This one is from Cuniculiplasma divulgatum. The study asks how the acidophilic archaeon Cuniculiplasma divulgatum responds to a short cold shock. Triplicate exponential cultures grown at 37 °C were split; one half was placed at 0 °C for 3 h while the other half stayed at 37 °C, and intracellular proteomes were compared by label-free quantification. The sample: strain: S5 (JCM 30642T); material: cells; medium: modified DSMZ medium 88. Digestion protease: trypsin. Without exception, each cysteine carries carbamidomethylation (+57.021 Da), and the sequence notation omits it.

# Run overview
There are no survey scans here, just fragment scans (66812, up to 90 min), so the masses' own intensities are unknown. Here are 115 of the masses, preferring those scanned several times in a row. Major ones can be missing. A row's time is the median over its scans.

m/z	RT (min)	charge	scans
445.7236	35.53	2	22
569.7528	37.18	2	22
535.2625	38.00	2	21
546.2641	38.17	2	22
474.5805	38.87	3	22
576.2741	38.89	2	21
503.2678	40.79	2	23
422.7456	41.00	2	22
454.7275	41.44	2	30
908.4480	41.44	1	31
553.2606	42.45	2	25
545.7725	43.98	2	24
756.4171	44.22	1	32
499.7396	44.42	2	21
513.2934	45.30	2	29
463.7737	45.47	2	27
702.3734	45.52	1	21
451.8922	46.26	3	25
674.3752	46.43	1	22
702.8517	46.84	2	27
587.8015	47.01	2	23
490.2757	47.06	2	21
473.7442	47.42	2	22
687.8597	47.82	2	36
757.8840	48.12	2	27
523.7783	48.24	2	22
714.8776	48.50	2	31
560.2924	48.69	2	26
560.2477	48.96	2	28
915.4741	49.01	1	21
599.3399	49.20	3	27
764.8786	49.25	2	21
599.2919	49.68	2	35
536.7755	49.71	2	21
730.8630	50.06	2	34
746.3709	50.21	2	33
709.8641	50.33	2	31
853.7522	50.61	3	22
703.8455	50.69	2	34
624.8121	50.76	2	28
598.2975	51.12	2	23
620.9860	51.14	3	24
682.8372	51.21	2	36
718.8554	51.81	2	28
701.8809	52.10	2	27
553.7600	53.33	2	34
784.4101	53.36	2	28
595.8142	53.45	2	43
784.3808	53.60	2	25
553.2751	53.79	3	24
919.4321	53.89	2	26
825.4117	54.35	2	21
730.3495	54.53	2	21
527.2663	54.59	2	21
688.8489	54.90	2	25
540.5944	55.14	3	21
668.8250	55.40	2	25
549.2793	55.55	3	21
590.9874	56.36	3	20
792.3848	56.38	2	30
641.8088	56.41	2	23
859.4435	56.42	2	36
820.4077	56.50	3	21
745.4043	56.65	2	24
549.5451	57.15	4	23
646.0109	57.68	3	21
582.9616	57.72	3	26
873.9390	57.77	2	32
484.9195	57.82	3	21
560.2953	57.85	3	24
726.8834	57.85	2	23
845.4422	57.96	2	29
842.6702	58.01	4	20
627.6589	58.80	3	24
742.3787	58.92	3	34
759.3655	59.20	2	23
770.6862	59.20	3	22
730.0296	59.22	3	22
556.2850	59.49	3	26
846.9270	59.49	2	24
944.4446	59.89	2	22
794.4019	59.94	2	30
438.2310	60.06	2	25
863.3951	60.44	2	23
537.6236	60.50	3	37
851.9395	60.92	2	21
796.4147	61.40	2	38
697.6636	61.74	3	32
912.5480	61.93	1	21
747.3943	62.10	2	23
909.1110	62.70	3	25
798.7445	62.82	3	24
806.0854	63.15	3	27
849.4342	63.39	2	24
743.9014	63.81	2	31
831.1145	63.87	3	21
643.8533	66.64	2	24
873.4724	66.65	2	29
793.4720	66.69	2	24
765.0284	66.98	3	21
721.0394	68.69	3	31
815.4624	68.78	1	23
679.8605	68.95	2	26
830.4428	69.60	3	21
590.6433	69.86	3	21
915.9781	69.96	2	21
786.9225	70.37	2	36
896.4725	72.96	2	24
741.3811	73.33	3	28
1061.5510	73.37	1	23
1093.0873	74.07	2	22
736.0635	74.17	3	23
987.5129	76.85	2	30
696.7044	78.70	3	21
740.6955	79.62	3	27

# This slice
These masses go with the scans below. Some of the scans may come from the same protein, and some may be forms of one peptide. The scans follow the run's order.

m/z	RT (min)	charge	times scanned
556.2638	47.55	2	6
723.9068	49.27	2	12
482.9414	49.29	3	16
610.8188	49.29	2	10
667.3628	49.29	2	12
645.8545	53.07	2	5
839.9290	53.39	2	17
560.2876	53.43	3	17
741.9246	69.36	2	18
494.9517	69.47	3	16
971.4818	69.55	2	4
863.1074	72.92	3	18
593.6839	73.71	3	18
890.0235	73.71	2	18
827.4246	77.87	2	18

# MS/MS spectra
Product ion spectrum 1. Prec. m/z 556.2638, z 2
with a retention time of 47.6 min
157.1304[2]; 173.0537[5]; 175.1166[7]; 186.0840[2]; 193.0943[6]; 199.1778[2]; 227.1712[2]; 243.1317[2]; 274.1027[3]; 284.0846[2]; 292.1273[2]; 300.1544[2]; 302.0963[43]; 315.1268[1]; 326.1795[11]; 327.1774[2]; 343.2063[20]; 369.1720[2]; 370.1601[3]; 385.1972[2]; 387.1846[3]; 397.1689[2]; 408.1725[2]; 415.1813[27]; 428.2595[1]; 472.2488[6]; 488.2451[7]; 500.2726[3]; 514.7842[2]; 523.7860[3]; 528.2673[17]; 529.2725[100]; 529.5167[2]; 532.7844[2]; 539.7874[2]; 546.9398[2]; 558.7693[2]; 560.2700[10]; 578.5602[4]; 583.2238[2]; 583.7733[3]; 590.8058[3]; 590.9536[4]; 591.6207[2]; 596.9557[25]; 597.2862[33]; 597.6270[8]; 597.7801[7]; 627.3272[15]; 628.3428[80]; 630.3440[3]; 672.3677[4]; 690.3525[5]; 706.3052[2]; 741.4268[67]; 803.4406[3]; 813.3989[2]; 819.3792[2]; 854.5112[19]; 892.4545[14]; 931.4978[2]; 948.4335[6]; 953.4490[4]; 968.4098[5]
Peptide: not identified

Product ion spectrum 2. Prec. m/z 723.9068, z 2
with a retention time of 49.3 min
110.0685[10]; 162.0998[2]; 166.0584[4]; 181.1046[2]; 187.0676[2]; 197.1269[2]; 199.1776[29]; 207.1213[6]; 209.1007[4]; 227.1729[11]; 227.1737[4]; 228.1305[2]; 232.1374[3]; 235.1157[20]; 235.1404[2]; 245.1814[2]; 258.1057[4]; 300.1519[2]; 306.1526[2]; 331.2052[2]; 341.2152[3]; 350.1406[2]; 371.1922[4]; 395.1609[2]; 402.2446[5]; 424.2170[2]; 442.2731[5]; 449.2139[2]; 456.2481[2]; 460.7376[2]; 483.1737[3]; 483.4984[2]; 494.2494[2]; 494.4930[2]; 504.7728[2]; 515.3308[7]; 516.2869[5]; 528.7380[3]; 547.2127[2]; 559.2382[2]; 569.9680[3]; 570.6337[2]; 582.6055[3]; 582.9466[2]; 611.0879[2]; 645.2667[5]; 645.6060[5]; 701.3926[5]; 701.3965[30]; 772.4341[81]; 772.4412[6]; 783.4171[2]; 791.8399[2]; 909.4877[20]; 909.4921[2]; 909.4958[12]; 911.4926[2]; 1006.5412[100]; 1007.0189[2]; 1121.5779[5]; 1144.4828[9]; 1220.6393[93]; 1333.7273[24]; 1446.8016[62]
Peptide: IIVDPHAGEIAVGR
Certainty: 99%
Protein: Elongation factor 2 (fusA, A0A1N5VJN9)
Peak labels:
232.1374	y2
331.2052	y3
402.2446	y4
515.3308	y5
701.3926	y7
772.4341	y8
909.4921	y9
1006.5412	y10
1121.5779	y11
1220.6393	y12
1333.7273	y13
227.1737	b2
199.1776	a2
1446.8016	precursor
341.2152	int(IAVG)
371.1922	int(AGEI)
449.2139	int(VDPH)
110.0685	immonium H

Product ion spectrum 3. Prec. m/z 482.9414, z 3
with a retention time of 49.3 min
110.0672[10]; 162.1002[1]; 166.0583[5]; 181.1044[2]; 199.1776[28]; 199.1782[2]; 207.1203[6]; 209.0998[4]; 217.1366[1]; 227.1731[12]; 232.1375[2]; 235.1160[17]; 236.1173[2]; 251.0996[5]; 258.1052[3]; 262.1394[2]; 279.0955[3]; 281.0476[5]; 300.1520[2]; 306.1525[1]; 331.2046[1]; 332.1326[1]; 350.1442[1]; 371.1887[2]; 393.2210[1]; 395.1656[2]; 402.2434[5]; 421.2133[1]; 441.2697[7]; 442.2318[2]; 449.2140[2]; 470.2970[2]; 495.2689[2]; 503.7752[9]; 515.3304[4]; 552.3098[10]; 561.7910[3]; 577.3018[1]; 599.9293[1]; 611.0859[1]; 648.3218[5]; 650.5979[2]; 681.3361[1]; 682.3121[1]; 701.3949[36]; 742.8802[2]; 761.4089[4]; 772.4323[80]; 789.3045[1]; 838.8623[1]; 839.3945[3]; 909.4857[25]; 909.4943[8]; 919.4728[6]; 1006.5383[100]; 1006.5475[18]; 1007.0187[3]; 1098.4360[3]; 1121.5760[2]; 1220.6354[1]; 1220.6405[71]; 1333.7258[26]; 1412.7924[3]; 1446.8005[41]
Same neutral mass as scan 2, in a different charge state and at about the same time. Shared peaks include that scan's y5, y7, y8, y9, y10, y11, y12 and y13.
Peptide: IIVDPHAGEIAVGR
Certainty: 99%
Protein: Elongation factor 2 (fusA, A0A1N5VJN9)
Peak labels:
232.1375	y2
331.2046	y3
402.2434	y4
515.3304	y5
701.3949	y7
772.4323	y8
909.4943	y9
1006.5383	y10
503.7752	y10²⁺
1121.5760	y11
1220.6405	y12
1333.7258	y13
227.1731	b2
441.2697	b4
495.2689	y10-NH3²⁺
393.2210	b8-H2O²⁺
199.1782	a2
1446.8005	precursor
350.1442	int(DPH)
395.1656	int(HAGE)
449.2140	int(VDPH)

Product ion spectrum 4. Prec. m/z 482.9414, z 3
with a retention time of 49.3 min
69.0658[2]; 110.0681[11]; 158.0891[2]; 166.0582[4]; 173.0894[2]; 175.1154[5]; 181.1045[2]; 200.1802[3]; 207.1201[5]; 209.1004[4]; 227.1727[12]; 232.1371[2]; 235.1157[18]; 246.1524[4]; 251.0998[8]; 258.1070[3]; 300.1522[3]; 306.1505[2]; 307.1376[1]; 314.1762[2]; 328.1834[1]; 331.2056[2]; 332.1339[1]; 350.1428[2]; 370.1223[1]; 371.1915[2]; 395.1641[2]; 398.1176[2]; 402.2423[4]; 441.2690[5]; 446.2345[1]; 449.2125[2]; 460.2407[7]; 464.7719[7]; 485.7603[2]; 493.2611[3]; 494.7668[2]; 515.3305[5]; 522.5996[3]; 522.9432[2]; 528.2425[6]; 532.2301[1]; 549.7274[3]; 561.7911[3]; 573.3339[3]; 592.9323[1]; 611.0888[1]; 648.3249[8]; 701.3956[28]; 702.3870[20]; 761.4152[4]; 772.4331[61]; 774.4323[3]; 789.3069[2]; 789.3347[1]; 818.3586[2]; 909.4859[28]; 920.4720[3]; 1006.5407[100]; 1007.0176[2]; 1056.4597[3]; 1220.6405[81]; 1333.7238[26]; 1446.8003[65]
The same precursor as scan 3 and at about the same time. The peaks in common include scan 3's y4, y5, y7, y8, y9, y10, y12 and y13.
Peptide: IIVDPHAGEIAVGR
Certainty: 99%
Protein: Elongation factor 2 (fusA, A0A1N5VJN9)
Peak labels:
232.1371	y2
331.2056	y3
402.2423	y4
515.3305	y5
701.3956	y7
772.4331	y8
909.4859	y9
1006.5407	y10
1220.6405	y12
1333.7238	y13
227.1727	b2
441.2690	b4
314.1762	y3-NH3
446.2345	y9-H2O²⁺
494.7668	y10-H2O²⁺
1446.8003	precursor
209.1004	int(HA)
258.1070	int(AGE)
300.1522	int(GEI)
328.1834	int(IVD)
350.1428	int(DPH)
371.1915	int(AGEI)
395.1641	int(HAGE)
449.2125	int(VDPH)

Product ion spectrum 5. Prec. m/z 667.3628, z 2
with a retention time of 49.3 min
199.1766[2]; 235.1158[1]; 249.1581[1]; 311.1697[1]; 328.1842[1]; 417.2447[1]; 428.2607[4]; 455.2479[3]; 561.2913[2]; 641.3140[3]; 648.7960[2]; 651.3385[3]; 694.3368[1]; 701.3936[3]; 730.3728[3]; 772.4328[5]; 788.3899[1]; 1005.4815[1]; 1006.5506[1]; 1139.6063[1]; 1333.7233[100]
Relative to scan 2, the neutral mass is about 113.09 Da lighter. Recurring here: scan 2's y7, y8 and y10.
Peptide: IVDPHAGEIAVGR
Certainty: 90%
Protein: Elongation factor 2 (fusA, A0A1N5VJN9)
Peak labels:
701.3936	y7
772.4328	y8
455.2479	y9²⁺
1006.5506	y10
561.2913	y11²⁺
328.1842	b3
1333.7233	precursor

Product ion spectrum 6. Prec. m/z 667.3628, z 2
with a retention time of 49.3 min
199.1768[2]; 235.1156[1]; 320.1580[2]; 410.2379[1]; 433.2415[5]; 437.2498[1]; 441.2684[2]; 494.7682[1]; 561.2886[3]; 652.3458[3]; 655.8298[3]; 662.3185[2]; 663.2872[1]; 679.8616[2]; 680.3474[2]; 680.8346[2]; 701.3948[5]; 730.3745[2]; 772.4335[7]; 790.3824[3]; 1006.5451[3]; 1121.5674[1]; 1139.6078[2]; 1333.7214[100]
Same precursor as scan 5 and at about the same time. The peaks in common include scan 5's y7, y8, y10 and y11²⁺.
Peptide: IVDPHAGEIAVGR
Certainty: 85%
Competing matches: another sequence or form, 15%
Protein: Elongation factor 2 (fusA, A0A1N5VJN9)
Peak labels:
701.3948	y7
772.4335	y8
1006.5451	y10
1121.5674	y11
561.2886	y11²⁺
494.7682	y10-H2O²⁺
1333.7214	precursor

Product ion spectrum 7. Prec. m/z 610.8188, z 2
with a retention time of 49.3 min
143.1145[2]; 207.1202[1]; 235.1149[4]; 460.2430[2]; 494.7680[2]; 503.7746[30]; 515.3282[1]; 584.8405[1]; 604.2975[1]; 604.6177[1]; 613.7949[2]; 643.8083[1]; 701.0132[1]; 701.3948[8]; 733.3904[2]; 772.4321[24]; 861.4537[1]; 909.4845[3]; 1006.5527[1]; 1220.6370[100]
Against scan 5, the neutral mass is about 113.09 Da lighter. The peaks in common include that scan's y7, y8 and y10.
Peptide: VDPHAGEIAVGR
Certainty: 90%
Protein: Elongation factor 2 (fusA, A0A1N5VJN9)
Peak labels:
515.3282	y5
701.3948	y7
772.4321	y8
909.4845	y9
1006.5527	y10
503.7746	y10²⁺
494.7680	y10-H2O²⁺
1220.6370	precursor

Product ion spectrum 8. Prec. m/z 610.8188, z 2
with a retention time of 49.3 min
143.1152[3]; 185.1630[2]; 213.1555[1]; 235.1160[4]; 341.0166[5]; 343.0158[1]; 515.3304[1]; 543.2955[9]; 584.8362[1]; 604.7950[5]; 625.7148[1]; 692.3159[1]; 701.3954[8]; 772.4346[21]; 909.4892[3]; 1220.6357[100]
The same precursor as scan 7 and at about the same time. Recurring here: scan 7's y5, y7, y8 and y9.
Peptide: VDPHAGEIAVGR
Certainty: 90%
Protein: Elongation factor 2 (fusA, A0A1N5VJN9)
Peak labels:
515.3304	y5
701.3954	y7
772.4346	y8
909.4892	y9
1220.6357	precursor

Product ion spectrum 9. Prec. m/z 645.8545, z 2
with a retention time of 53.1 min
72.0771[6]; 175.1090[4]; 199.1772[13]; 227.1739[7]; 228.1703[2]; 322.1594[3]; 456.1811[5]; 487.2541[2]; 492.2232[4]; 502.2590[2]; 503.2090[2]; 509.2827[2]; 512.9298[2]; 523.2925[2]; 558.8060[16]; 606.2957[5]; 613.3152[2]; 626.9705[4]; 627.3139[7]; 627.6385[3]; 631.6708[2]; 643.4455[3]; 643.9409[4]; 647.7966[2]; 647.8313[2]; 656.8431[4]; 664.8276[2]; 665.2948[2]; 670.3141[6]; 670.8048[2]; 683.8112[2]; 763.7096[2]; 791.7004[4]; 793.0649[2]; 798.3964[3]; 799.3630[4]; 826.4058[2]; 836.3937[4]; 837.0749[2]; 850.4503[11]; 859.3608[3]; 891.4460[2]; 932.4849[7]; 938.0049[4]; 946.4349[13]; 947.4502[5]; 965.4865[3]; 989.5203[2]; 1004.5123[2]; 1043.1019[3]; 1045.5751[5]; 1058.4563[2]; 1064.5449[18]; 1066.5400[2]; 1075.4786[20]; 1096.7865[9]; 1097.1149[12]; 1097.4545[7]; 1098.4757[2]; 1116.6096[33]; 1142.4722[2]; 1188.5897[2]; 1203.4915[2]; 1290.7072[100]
Against scan 2, the neutral mass is about 156.10 Da lighter. Shared peaks include that scan's b2. Shifted by that mass: scan 2's y10 to 850.4503 (y9 here), y11 to 965.4865 (y10 here), y12 to 1064.5449 (y11 here).
Peptide: IIVDPHAGEIAVG
Certainty: 99%
Protein: Elongation factor 2 (fusA, A0A1N5VJN9)
Peak labels:
175.1090	y2
850.4503	y9
965.4865	y10
1064.5449	y11
227.1739	b2
932.4849	b9
1045.5751	b10
523.2925	b10²⁺
1116.6096	b11
558.8060	b11²⁺
947.4502	y10-H2O
199.1772	a2
1290.7072	precursor
492.2232	int(PHAGE)

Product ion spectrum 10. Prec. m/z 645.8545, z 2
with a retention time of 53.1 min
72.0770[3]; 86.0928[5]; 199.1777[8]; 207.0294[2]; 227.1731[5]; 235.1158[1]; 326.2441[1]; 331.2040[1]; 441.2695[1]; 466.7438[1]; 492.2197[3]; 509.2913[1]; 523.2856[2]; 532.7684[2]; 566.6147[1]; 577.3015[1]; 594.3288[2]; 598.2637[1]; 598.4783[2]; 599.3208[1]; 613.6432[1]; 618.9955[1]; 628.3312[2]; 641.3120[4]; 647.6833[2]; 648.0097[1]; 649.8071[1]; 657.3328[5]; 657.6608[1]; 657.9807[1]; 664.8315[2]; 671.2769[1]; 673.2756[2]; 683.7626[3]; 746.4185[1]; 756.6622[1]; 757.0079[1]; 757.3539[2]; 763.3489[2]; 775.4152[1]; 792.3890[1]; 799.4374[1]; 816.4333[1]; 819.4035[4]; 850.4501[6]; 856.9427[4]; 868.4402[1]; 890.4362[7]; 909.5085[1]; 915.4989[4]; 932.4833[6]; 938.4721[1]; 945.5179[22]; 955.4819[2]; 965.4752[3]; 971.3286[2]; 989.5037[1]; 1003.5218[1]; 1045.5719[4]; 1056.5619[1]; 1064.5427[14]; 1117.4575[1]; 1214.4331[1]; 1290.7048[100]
Same precursor as scan 9 and at about the same time. Shared peaks include scan 9's b2, b9, b10, b10²⁺, y9, y10 and y11.
Peptide: IIVDPHAGEIAVG
Certainty: 99%
Protein: Elongation factor 2 (fusA, A0A1N5VJN9)
Peak labels:
850.4501	y9
965.4752	y10
1064.5427	y11
532.7684	y11²⁺
227.1731	b2
326.2441	b3
441.2695	b4
746.4185	b7
932.4833	b9
466.7438	b9²⁺
1045.5719	b10
523.2856	b10²⁺
199.1777	a2
1290.7048	precursor
492.2197	int(PHAGE)

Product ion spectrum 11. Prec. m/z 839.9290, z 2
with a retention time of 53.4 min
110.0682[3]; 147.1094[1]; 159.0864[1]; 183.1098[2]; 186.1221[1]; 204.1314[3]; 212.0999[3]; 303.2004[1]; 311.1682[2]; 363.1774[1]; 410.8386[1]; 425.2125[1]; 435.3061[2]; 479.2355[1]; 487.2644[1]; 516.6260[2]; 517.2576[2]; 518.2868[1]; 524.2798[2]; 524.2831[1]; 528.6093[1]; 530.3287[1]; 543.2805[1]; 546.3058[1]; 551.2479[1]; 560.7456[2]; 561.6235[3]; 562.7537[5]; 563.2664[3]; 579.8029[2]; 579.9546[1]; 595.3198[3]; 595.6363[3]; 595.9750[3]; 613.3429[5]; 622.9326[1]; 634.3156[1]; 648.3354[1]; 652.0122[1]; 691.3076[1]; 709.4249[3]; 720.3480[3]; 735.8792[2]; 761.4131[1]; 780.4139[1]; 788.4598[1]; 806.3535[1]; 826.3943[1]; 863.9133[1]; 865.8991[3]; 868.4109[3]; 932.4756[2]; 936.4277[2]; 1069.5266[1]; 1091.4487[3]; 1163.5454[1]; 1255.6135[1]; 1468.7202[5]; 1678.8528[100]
Peptide: IPNVWHGDLESQVGK
Certainty: 90%
Protein: Elongation factor 2 (fusA, A0A1N5VJN9)
Peak labels:
204.1314	y2
303.2004	y3
518.2868	y5
932.4756	y9
1069.5266	y10
1255.6135	y11
1468.7202	y13
186.1221	y2-H2O
1678.8528	precursor

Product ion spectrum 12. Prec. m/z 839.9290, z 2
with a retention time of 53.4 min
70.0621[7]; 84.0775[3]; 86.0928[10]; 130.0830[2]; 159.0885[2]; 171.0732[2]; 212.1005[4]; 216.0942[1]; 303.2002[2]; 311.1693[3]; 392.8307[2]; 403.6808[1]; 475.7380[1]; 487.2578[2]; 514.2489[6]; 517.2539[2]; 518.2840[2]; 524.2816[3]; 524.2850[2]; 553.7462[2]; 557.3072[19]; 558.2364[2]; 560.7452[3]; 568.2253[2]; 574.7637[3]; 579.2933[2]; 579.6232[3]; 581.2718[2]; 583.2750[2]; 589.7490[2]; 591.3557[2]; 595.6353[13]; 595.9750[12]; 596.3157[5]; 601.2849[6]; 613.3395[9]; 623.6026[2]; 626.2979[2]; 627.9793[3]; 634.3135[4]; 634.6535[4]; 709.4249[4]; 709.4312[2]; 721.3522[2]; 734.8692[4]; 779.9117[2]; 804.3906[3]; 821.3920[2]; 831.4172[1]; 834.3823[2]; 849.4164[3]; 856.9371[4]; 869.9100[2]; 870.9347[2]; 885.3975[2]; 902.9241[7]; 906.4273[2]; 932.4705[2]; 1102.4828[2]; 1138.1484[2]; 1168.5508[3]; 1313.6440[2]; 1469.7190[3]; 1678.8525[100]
The same precursor as scan 11 and at about the same time. Recurring here: that scan's y3, y5 and y9.
Peptide: IPNVWHGDLESQVGK
Certainty: 90%
Protein: Elongation factor 2 (fusA, A0A1N5VJN9)
Peak labels:
303.2002	y3
518.2840	y5
932.4705	y9
734.8692	y13²⁺
831.4172	precursor-NH3²⁺
1678.8525	precursor
70.0621	immonium P

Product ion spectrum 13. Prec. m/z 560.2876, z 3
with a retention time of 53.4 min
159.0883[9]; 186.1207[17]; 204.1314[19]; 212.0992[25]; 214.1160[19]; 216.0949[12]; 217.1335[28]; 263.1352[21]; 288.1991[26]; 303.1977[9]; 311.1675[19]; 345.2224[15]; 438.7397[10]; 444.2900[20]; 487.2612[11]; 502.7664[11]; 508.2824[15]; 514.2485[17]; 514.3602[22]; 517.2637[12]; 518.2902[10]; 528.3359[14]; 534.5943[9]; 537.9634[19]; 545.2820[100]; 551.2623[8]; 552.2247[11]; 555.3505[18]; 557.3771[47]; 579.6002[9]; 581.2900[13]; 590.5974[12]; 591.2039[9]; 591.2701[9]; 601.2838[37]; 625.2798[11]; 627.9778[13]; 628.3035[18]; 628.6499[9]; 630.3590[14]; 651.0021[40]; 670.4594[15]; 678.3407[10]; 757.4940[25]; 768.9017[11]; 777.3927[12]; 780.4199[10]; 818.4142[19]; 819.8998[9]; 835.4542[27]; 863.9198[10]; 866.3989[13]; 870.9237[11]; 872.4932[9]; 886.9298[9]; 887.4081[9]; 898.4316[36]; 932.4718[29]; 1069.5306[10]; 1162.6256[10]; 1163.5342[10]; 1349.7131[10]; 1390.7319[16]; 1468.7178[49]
The same neutral mass as scan 11, in a different charge state and at about the same time. Recurring here: scan 11's y2, y3, y5, y9, y10 and y13.
Peptide: IPNVWHGDLESQVGK
Certainty: 90%
Protein: Elongation factor 2 (fusA, A0A1N5VJN9)
Peak labels:
204.1314	y2
303.1977	y3
518.2902	y5
932.4718	y9
1069.5306	y10
628.3035	y11²⁺
1468.7178	y13
581.2900	b10²⁺

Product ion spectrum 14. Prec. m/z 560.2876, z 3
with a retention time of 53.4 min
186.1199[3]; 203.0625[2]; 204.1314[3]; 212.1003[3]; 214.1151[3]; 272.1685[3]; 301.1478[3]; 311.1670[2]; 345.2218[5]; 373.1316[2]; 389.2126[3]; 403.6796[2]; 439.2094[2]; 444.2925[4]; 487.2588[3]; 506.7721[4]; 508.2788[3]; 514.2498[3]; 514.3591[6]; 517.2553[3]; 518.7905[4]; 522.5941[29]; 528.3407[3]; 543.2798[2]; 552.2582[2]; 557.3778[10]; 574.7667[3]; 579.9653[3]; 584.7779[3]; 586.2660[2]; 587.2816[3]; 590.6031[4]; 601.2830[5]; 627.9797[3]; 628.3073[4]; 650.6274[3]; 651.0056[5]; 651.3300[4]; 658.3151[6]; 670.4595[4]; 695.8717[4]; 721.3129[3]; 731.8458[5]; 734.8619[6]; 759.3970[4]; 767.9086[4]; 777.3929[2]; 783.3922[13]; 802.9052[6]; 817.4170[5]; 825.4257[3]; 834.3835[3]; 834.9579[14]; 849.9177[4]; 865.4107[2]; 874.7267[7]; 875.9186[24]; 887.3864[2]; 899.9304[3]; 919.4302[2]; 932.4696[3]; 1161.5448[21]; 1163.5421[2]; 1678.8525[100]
The same precursor as scan 13 and at about the same time. Recurring here: scan 13's y2, y9 and y11²⁺.
Peptide: IPNVWHGDLESQVGK
Certainty: 90%
Protein: Elongation factor 2 (fusA, A0A1N5VJN9)
Peak labels:
204.1314	y2
932.4696	y9
628.3073	y11²⁺
734.8619	y13²⁺
783.3922	y14²⁺
522.5941	y14³⁺
919.4302	b8
1678.8525	precursor

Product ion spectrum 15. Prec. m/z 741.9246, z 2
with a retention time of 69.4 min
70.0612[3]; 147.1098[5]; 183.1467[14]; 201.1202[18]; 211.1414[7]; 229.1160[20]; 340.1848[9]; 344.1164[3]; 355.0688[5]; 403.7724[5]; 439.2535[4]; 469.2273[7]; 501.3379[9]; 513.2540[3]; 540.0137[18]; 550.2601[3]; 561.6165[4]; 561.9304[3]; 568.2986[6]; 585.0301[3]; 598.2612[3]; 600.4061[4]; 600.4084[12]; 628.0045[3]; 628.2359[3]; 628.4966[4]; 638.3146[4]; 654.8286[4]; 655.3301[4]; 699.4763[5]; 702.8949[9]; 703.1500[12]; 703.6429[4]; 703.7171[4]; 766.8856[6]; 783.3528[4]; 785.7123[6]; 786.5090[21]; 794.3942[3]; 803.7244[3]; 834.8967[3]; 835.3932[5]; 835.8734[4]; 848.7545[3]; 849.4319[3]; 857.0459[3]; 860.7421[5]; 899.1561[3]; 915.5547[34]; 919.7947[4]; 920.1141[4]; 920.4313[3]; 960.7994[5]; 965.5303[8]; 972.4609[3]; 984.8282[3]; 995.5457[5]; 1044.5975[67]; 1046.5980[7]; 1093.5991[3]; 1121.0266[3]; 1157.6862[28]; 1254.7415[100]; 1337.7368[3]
Peptide: VEPLEESVVQLIK
Certainty: 99%
Protein: Elongation factor 2 (fusA, A0A1N5VJN9)
Peak labels:
501.3379	y4
600.4084	y5
699.4763	y6
786.5090	y7
915.5547	y8
1044.5975	y9
1157.6862	y10
1254.7415	y11
229.1160	b2
439.2535	b4
568.2986	b5
201.1202	a2
340.1848	int(EPL)
469.2273	int(EPLE)
655.3301	int(PLEESV)

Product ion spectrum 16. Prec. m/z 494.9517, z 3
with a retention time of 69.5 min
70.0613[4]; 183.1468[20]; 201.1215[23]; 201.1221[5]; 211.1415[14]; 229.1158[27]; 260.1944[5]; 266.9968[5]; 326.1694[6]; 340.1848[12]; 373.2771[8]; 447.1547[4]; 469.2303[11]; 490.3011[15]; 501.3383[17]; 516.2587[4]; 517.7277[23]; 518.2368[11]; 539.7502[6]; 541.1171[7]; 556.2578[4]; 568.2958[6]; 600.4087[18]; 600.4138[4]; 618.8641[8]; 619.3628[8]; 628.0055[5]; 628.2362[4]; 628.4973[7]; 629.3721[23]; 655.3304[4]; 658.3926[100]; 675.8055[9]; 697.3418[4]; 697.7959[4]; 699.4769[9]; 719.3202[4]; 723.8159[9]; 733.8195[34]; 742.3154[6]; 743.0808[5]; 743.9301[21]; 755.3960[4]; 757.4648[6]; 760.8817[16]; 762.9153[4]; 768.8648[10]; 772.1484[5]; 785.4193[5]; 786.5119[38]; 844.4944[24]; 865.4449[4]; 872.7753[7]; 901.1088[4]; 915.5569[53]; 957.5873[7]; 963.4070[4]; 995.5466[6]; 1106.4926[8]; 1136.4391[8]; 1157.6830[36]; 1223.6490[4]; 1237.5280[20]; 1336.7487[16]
Same neutral mass as scan 15, at another charge and at about the same time. The peaks in common include scan 15's b2, b5, y4, y5, y6, y7, y8 and y10.
Peptide: VEPLEESVVQLIK
Certainty: 99%
Protein: Elongation factor 2 (fusA, A0A1N5VJN9)
Peak labels:
260.1944	y2
373.2771	y3
501.3383	y4
600.4087	y5
699.4769	y6
786.5119	y7
915.5569	y8
1157.6830	y10
229.1158	b2
326.1694	b3
568.2958	b5
697.3418	b6
1223.6490	b11
1336.7487	b12
618.8641	y11-H2O²⁺
619.3628	y11-NH3²⁺
865.4449	b8-H2O
201.1221	a2
340.1848	int(EPL)
469.2303	int(EPLE)
556.2578	int(PLEES)
655.3304	int(PLEESV)

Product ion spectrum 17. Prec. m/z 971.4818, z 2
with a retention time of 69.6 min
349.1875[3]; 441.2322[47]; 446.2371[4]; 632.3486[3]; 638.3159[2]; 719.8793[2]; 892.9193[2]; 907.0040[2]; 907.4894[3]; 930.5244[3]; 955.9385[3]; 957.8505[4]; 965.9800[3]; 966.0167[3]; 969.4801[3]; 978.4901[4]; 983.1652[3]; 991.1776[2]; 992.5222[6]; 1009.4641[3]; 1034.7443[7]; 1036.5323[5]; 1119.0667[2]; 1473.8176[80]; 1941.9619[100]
Peptide: VSFGSAYNNWAISVPAMK
Certainty: 60%
Competing matches: another sequence or form, 40%
Protein: Elongation factor 2 (fusA, A0A1N5VJN9), if the peptide is right
Peak labels:
349.1875	y3
446.2371	y4
632.3486	y6
1941.9619	precursor

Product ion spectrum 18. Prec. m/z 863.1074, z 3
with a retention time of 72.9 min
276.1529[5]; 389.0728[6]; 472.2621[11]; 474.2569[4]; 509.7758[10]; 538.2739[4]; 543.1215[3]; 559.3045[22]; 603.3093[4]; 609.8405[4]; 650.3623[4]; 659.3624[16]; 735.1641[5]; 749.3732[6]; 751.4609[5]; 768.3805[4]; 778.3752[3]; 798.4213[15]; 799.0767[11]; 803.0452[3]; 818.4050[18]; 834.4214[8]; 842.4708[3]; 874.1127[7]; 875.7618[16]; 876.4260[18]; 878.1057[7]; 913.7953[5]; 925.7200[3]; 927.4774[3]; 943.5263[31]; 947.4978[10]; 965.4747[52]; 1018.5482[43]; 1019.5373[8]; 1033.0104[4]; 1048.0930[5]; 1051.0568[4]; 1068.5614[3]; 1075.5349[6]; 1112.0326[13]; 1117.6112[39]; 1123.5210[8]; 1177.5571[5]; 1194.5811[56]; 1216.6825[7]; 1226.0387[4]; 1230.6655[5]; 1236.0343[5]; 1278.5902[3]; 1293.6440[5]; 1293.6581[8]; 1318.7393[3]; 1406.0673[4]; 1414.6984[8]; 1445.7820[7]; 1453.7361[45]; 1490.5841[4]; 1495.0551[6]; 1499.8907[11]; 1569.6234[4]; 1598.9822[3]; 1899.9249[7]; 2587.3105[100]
Peptide: AVDGCIIVVDSVEGVMPQTETVIR
Certainty: 50%
Competing matches: HAYFLWTTEKASHLYGRFGFR, 15%; another sequence or form, 35%
Protein: Elongation factor 2 (fusA, A0A1N5VJN9), if the peptide is right
Peak labels (top candidate):
943.5263	y8
472.2621	y8²⁺
1230.6655	y11
1414.6984	b14
2587.3105	precursor

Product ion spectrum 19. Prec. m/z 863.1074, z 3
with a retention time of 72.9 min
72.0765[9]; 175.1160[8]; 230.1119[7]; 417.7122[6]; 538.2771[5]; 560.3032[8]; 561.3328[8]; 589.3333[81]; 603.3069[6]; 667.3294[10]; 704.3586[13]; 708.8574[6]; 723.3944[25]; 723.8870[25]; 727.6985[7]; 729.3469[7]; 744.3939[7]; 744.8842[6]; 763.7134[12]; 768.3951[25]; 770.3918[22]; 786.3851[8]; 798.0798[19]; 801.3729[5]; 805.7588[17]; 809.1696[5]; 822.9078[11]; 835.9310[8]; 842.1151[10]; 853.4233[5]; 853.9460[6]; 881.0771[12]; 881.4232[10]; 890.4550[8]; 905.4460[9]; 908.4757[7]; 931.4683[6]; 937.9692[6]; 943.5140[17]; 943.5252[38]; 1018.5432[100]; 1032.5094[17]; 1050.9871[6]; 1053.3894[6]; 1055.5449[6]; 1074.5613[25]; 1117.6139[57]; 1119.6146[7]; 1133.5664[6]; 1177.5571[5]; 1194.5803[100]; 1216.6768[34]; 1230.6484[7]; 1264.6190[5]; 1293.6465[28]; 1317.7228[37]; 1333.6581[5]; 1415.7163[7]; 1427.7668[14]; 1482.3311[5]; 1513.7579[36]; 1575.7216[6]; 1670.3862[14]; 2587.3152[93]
Peptide: AVDGCIIVVDSVEGVMPQTETVIR
Certainty: 60%
Competing matches: another sequence or form, 40%
Protein: Elongation factor 2 (fusA, A0A1N5VJN9), if the peptide is right
Peak labels:
175.1160	y1
943.5252	y8
1074.5613	y9
1230.6484	y11
729.3469	b7
1513.7579	b15
2587.3152	precursor

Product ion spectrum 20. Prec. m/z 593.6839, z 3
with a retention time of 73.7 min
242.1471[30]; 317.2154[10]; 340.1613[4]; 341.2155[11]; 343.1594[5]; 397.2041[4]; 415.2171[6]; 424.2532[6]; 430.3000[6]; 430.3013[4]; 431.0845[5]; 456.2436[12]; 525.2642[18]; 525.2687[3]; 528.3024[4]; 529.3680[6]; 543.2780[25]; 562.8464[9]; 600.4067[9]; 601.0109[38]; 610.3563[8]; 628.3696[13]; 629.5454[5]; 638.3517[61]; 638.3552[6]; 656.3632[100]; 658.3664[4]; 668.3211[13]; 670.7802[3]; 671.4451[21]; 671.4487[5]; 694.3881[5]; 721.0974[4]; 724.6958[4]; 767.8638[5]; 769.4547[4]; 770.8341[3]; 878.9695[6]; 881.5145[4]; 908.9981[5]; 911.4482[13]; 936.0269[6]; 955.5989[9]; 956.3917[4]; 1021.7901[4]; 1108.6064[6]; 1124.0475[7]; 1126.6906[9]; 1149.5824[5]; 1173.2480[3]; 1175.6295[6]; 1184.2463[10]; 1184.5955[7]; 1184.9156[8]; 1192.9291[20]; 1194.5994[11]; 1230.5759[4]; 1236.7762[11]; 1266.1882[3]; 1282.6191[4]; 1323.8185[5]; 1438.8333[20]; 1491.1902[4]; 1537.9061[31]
Peptide: IQVDSIPAGNIAAVIGLK
Certainty: 99%
Protein: Elongation factor 2 (fusA, A0A1N5VJN9)
Peak labels:
317.2154	y3
430.3013	y4
529.3680	y5
600.4067	y6
671.4451	y7
955.5989	y10
1236.7762	y13
1323.8185	y14
1438.8333	y15
1537.9061	y16
769.4547	y16²⁺
242.1471	b2
341.2155	b3
456.2436	b4
543.2780	b5
656.3632	b6
1108.6064	b11
525.2687	b5-H2O
638.3517	b6-H2O
628.3696	a6
340.1613	int(PAGN)
343.1594	int(QVD)
415.2171	int(VDSI)

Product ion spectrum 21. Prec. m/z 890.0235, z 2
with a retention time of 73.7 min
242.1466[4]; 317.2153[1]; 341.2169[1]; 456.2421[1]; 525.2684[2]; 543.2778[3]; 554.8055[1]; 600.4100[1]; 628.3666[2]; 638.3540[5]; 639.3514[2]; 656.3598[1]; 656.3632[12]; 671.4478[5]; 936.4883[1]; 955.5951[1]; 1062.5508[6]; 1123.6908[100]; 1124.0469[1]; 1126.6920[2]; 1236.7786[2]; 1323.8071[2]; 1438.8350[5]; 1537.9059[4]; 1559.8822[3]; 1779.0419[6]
Same neutral mass as scan 20, at another charge and at about the same time. Shared peaks include that scan's y3, y6, y7, y10, y13, y14, y15 and y16.
Peptide: IQVDSIPAGNIAAVIGLK
Certainty: 99%
Protein: Elongation factor 2 (fusA, A0A1N5VJN9)
Peak labels:
317.2153	y3
600.4100	y6
671.4478	y7
955.5951	y10
1123.6908	y12
1236.7786	y13
1323.8071	y14
1438.8350	y15
1537.9059	y16
242.1466	b2
341.2169	b3
456.2421	b4
543.2778	b5
656.3598	b6
525.2684	b5-H2O
638.3540	b6-H2O
628.3666	a6
1779.0419	precursor
639.3514	b6-H2O iso1

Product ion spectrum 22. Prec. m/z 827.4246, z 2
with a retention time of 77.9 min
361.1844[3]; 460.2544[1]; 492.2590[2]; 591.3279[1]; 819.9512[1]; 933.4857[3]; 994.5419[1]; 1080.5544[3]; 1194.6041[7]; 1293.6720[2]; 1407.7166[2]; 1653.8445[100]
Peptide: VFNVNFNDIVSMVR
Certainty: 99%
Protein: Elongation factor 2 (fusA, A0A1N5VJN9)
Peak labels:
492.2590	y4
591.3279	y5
933.4857	y8
1080.5544	y9
1194.6041	y10
1293.6720	y11
1407.7166	y12
361.1844	b3
460.2544	b4
1653.8445	precursor

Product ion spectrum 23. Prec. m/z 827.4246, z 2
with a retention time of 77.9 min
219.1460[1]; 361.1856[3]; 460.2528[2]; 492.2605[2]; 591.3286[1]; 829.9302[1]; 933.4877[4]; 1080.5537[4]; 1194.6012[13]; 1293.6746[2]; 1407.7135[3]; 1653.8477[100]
Same precursor as scan 22 and at about the same time. Shared peaks include that scan's b4, y4, y5, y8, y9, y10, y11 and y12.
Peptide: VFNVNFNDIVSMVR
Certainty: 99%
Protein: Elongation factor 2 (fusA, A0A1N5VJN9)
Peak labels:
492.2605	y4
591.3286	y5
933.4877	y8
1080.5537	y9
1194.6012	y10
1293.6746	y11
1407.7135	y12
361.1856	b3
460.2528	b4
219.1460	a2
1653.8477	precursor

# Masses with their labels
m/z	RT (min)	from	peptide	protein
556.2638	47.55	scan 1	unlabelled	-
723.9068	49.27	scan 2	IIVDPHAGEIAVGR	fusA
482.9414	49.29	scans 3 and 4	IIVDPHAGEIAVGR	fusA
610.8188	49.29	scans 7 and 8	VDPHAGEIAVGR	fusA
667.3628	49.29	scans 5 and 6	IVDPHAGEIAVGR	fusA
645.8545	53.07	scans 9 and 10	IIVDPHAGEIAVG	fusA
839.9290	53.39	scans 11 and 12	IPNVWHGDLESQVGK	fusA
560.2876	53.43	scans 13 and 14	IPNVWHGDLESQVGK	fusA
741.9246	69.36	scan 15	VEPLEESVVQLIK	fusA
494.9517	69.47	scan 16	VEPLEESVVQLIK	fusA
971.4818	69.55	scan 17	VSFGSAYNNWAISVPAMK (uncertain)	fusA, if the peptide is right
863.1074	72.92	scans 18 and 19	AVDGCIIVVDSVEGVMPQTETVIR (uncertain)	fusA, if the peptide is right
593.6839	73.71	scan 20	IQVDSIPAGNIAAVIGLK	fusA
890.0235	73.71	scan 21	IQVDSIPAGNIAAVIGLK	fusA
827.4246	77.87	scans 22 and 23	VFNVNFNDIVSMVR	fusA

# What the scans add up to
- Scans 2, 3, 4, 5, 6, 7, 8, 9, 10, 11, 12, 13, 14, 15, 16, 20, 21, 22 and 23: 8 peptides of Elongation factor 2 (fusA, A0A1N5VJN9). These scans cover residues 218-231, 267-281, 299-312, 347-364 and 492-504 of its 733 residues. Scans 17, 18 and 19 may belong here too.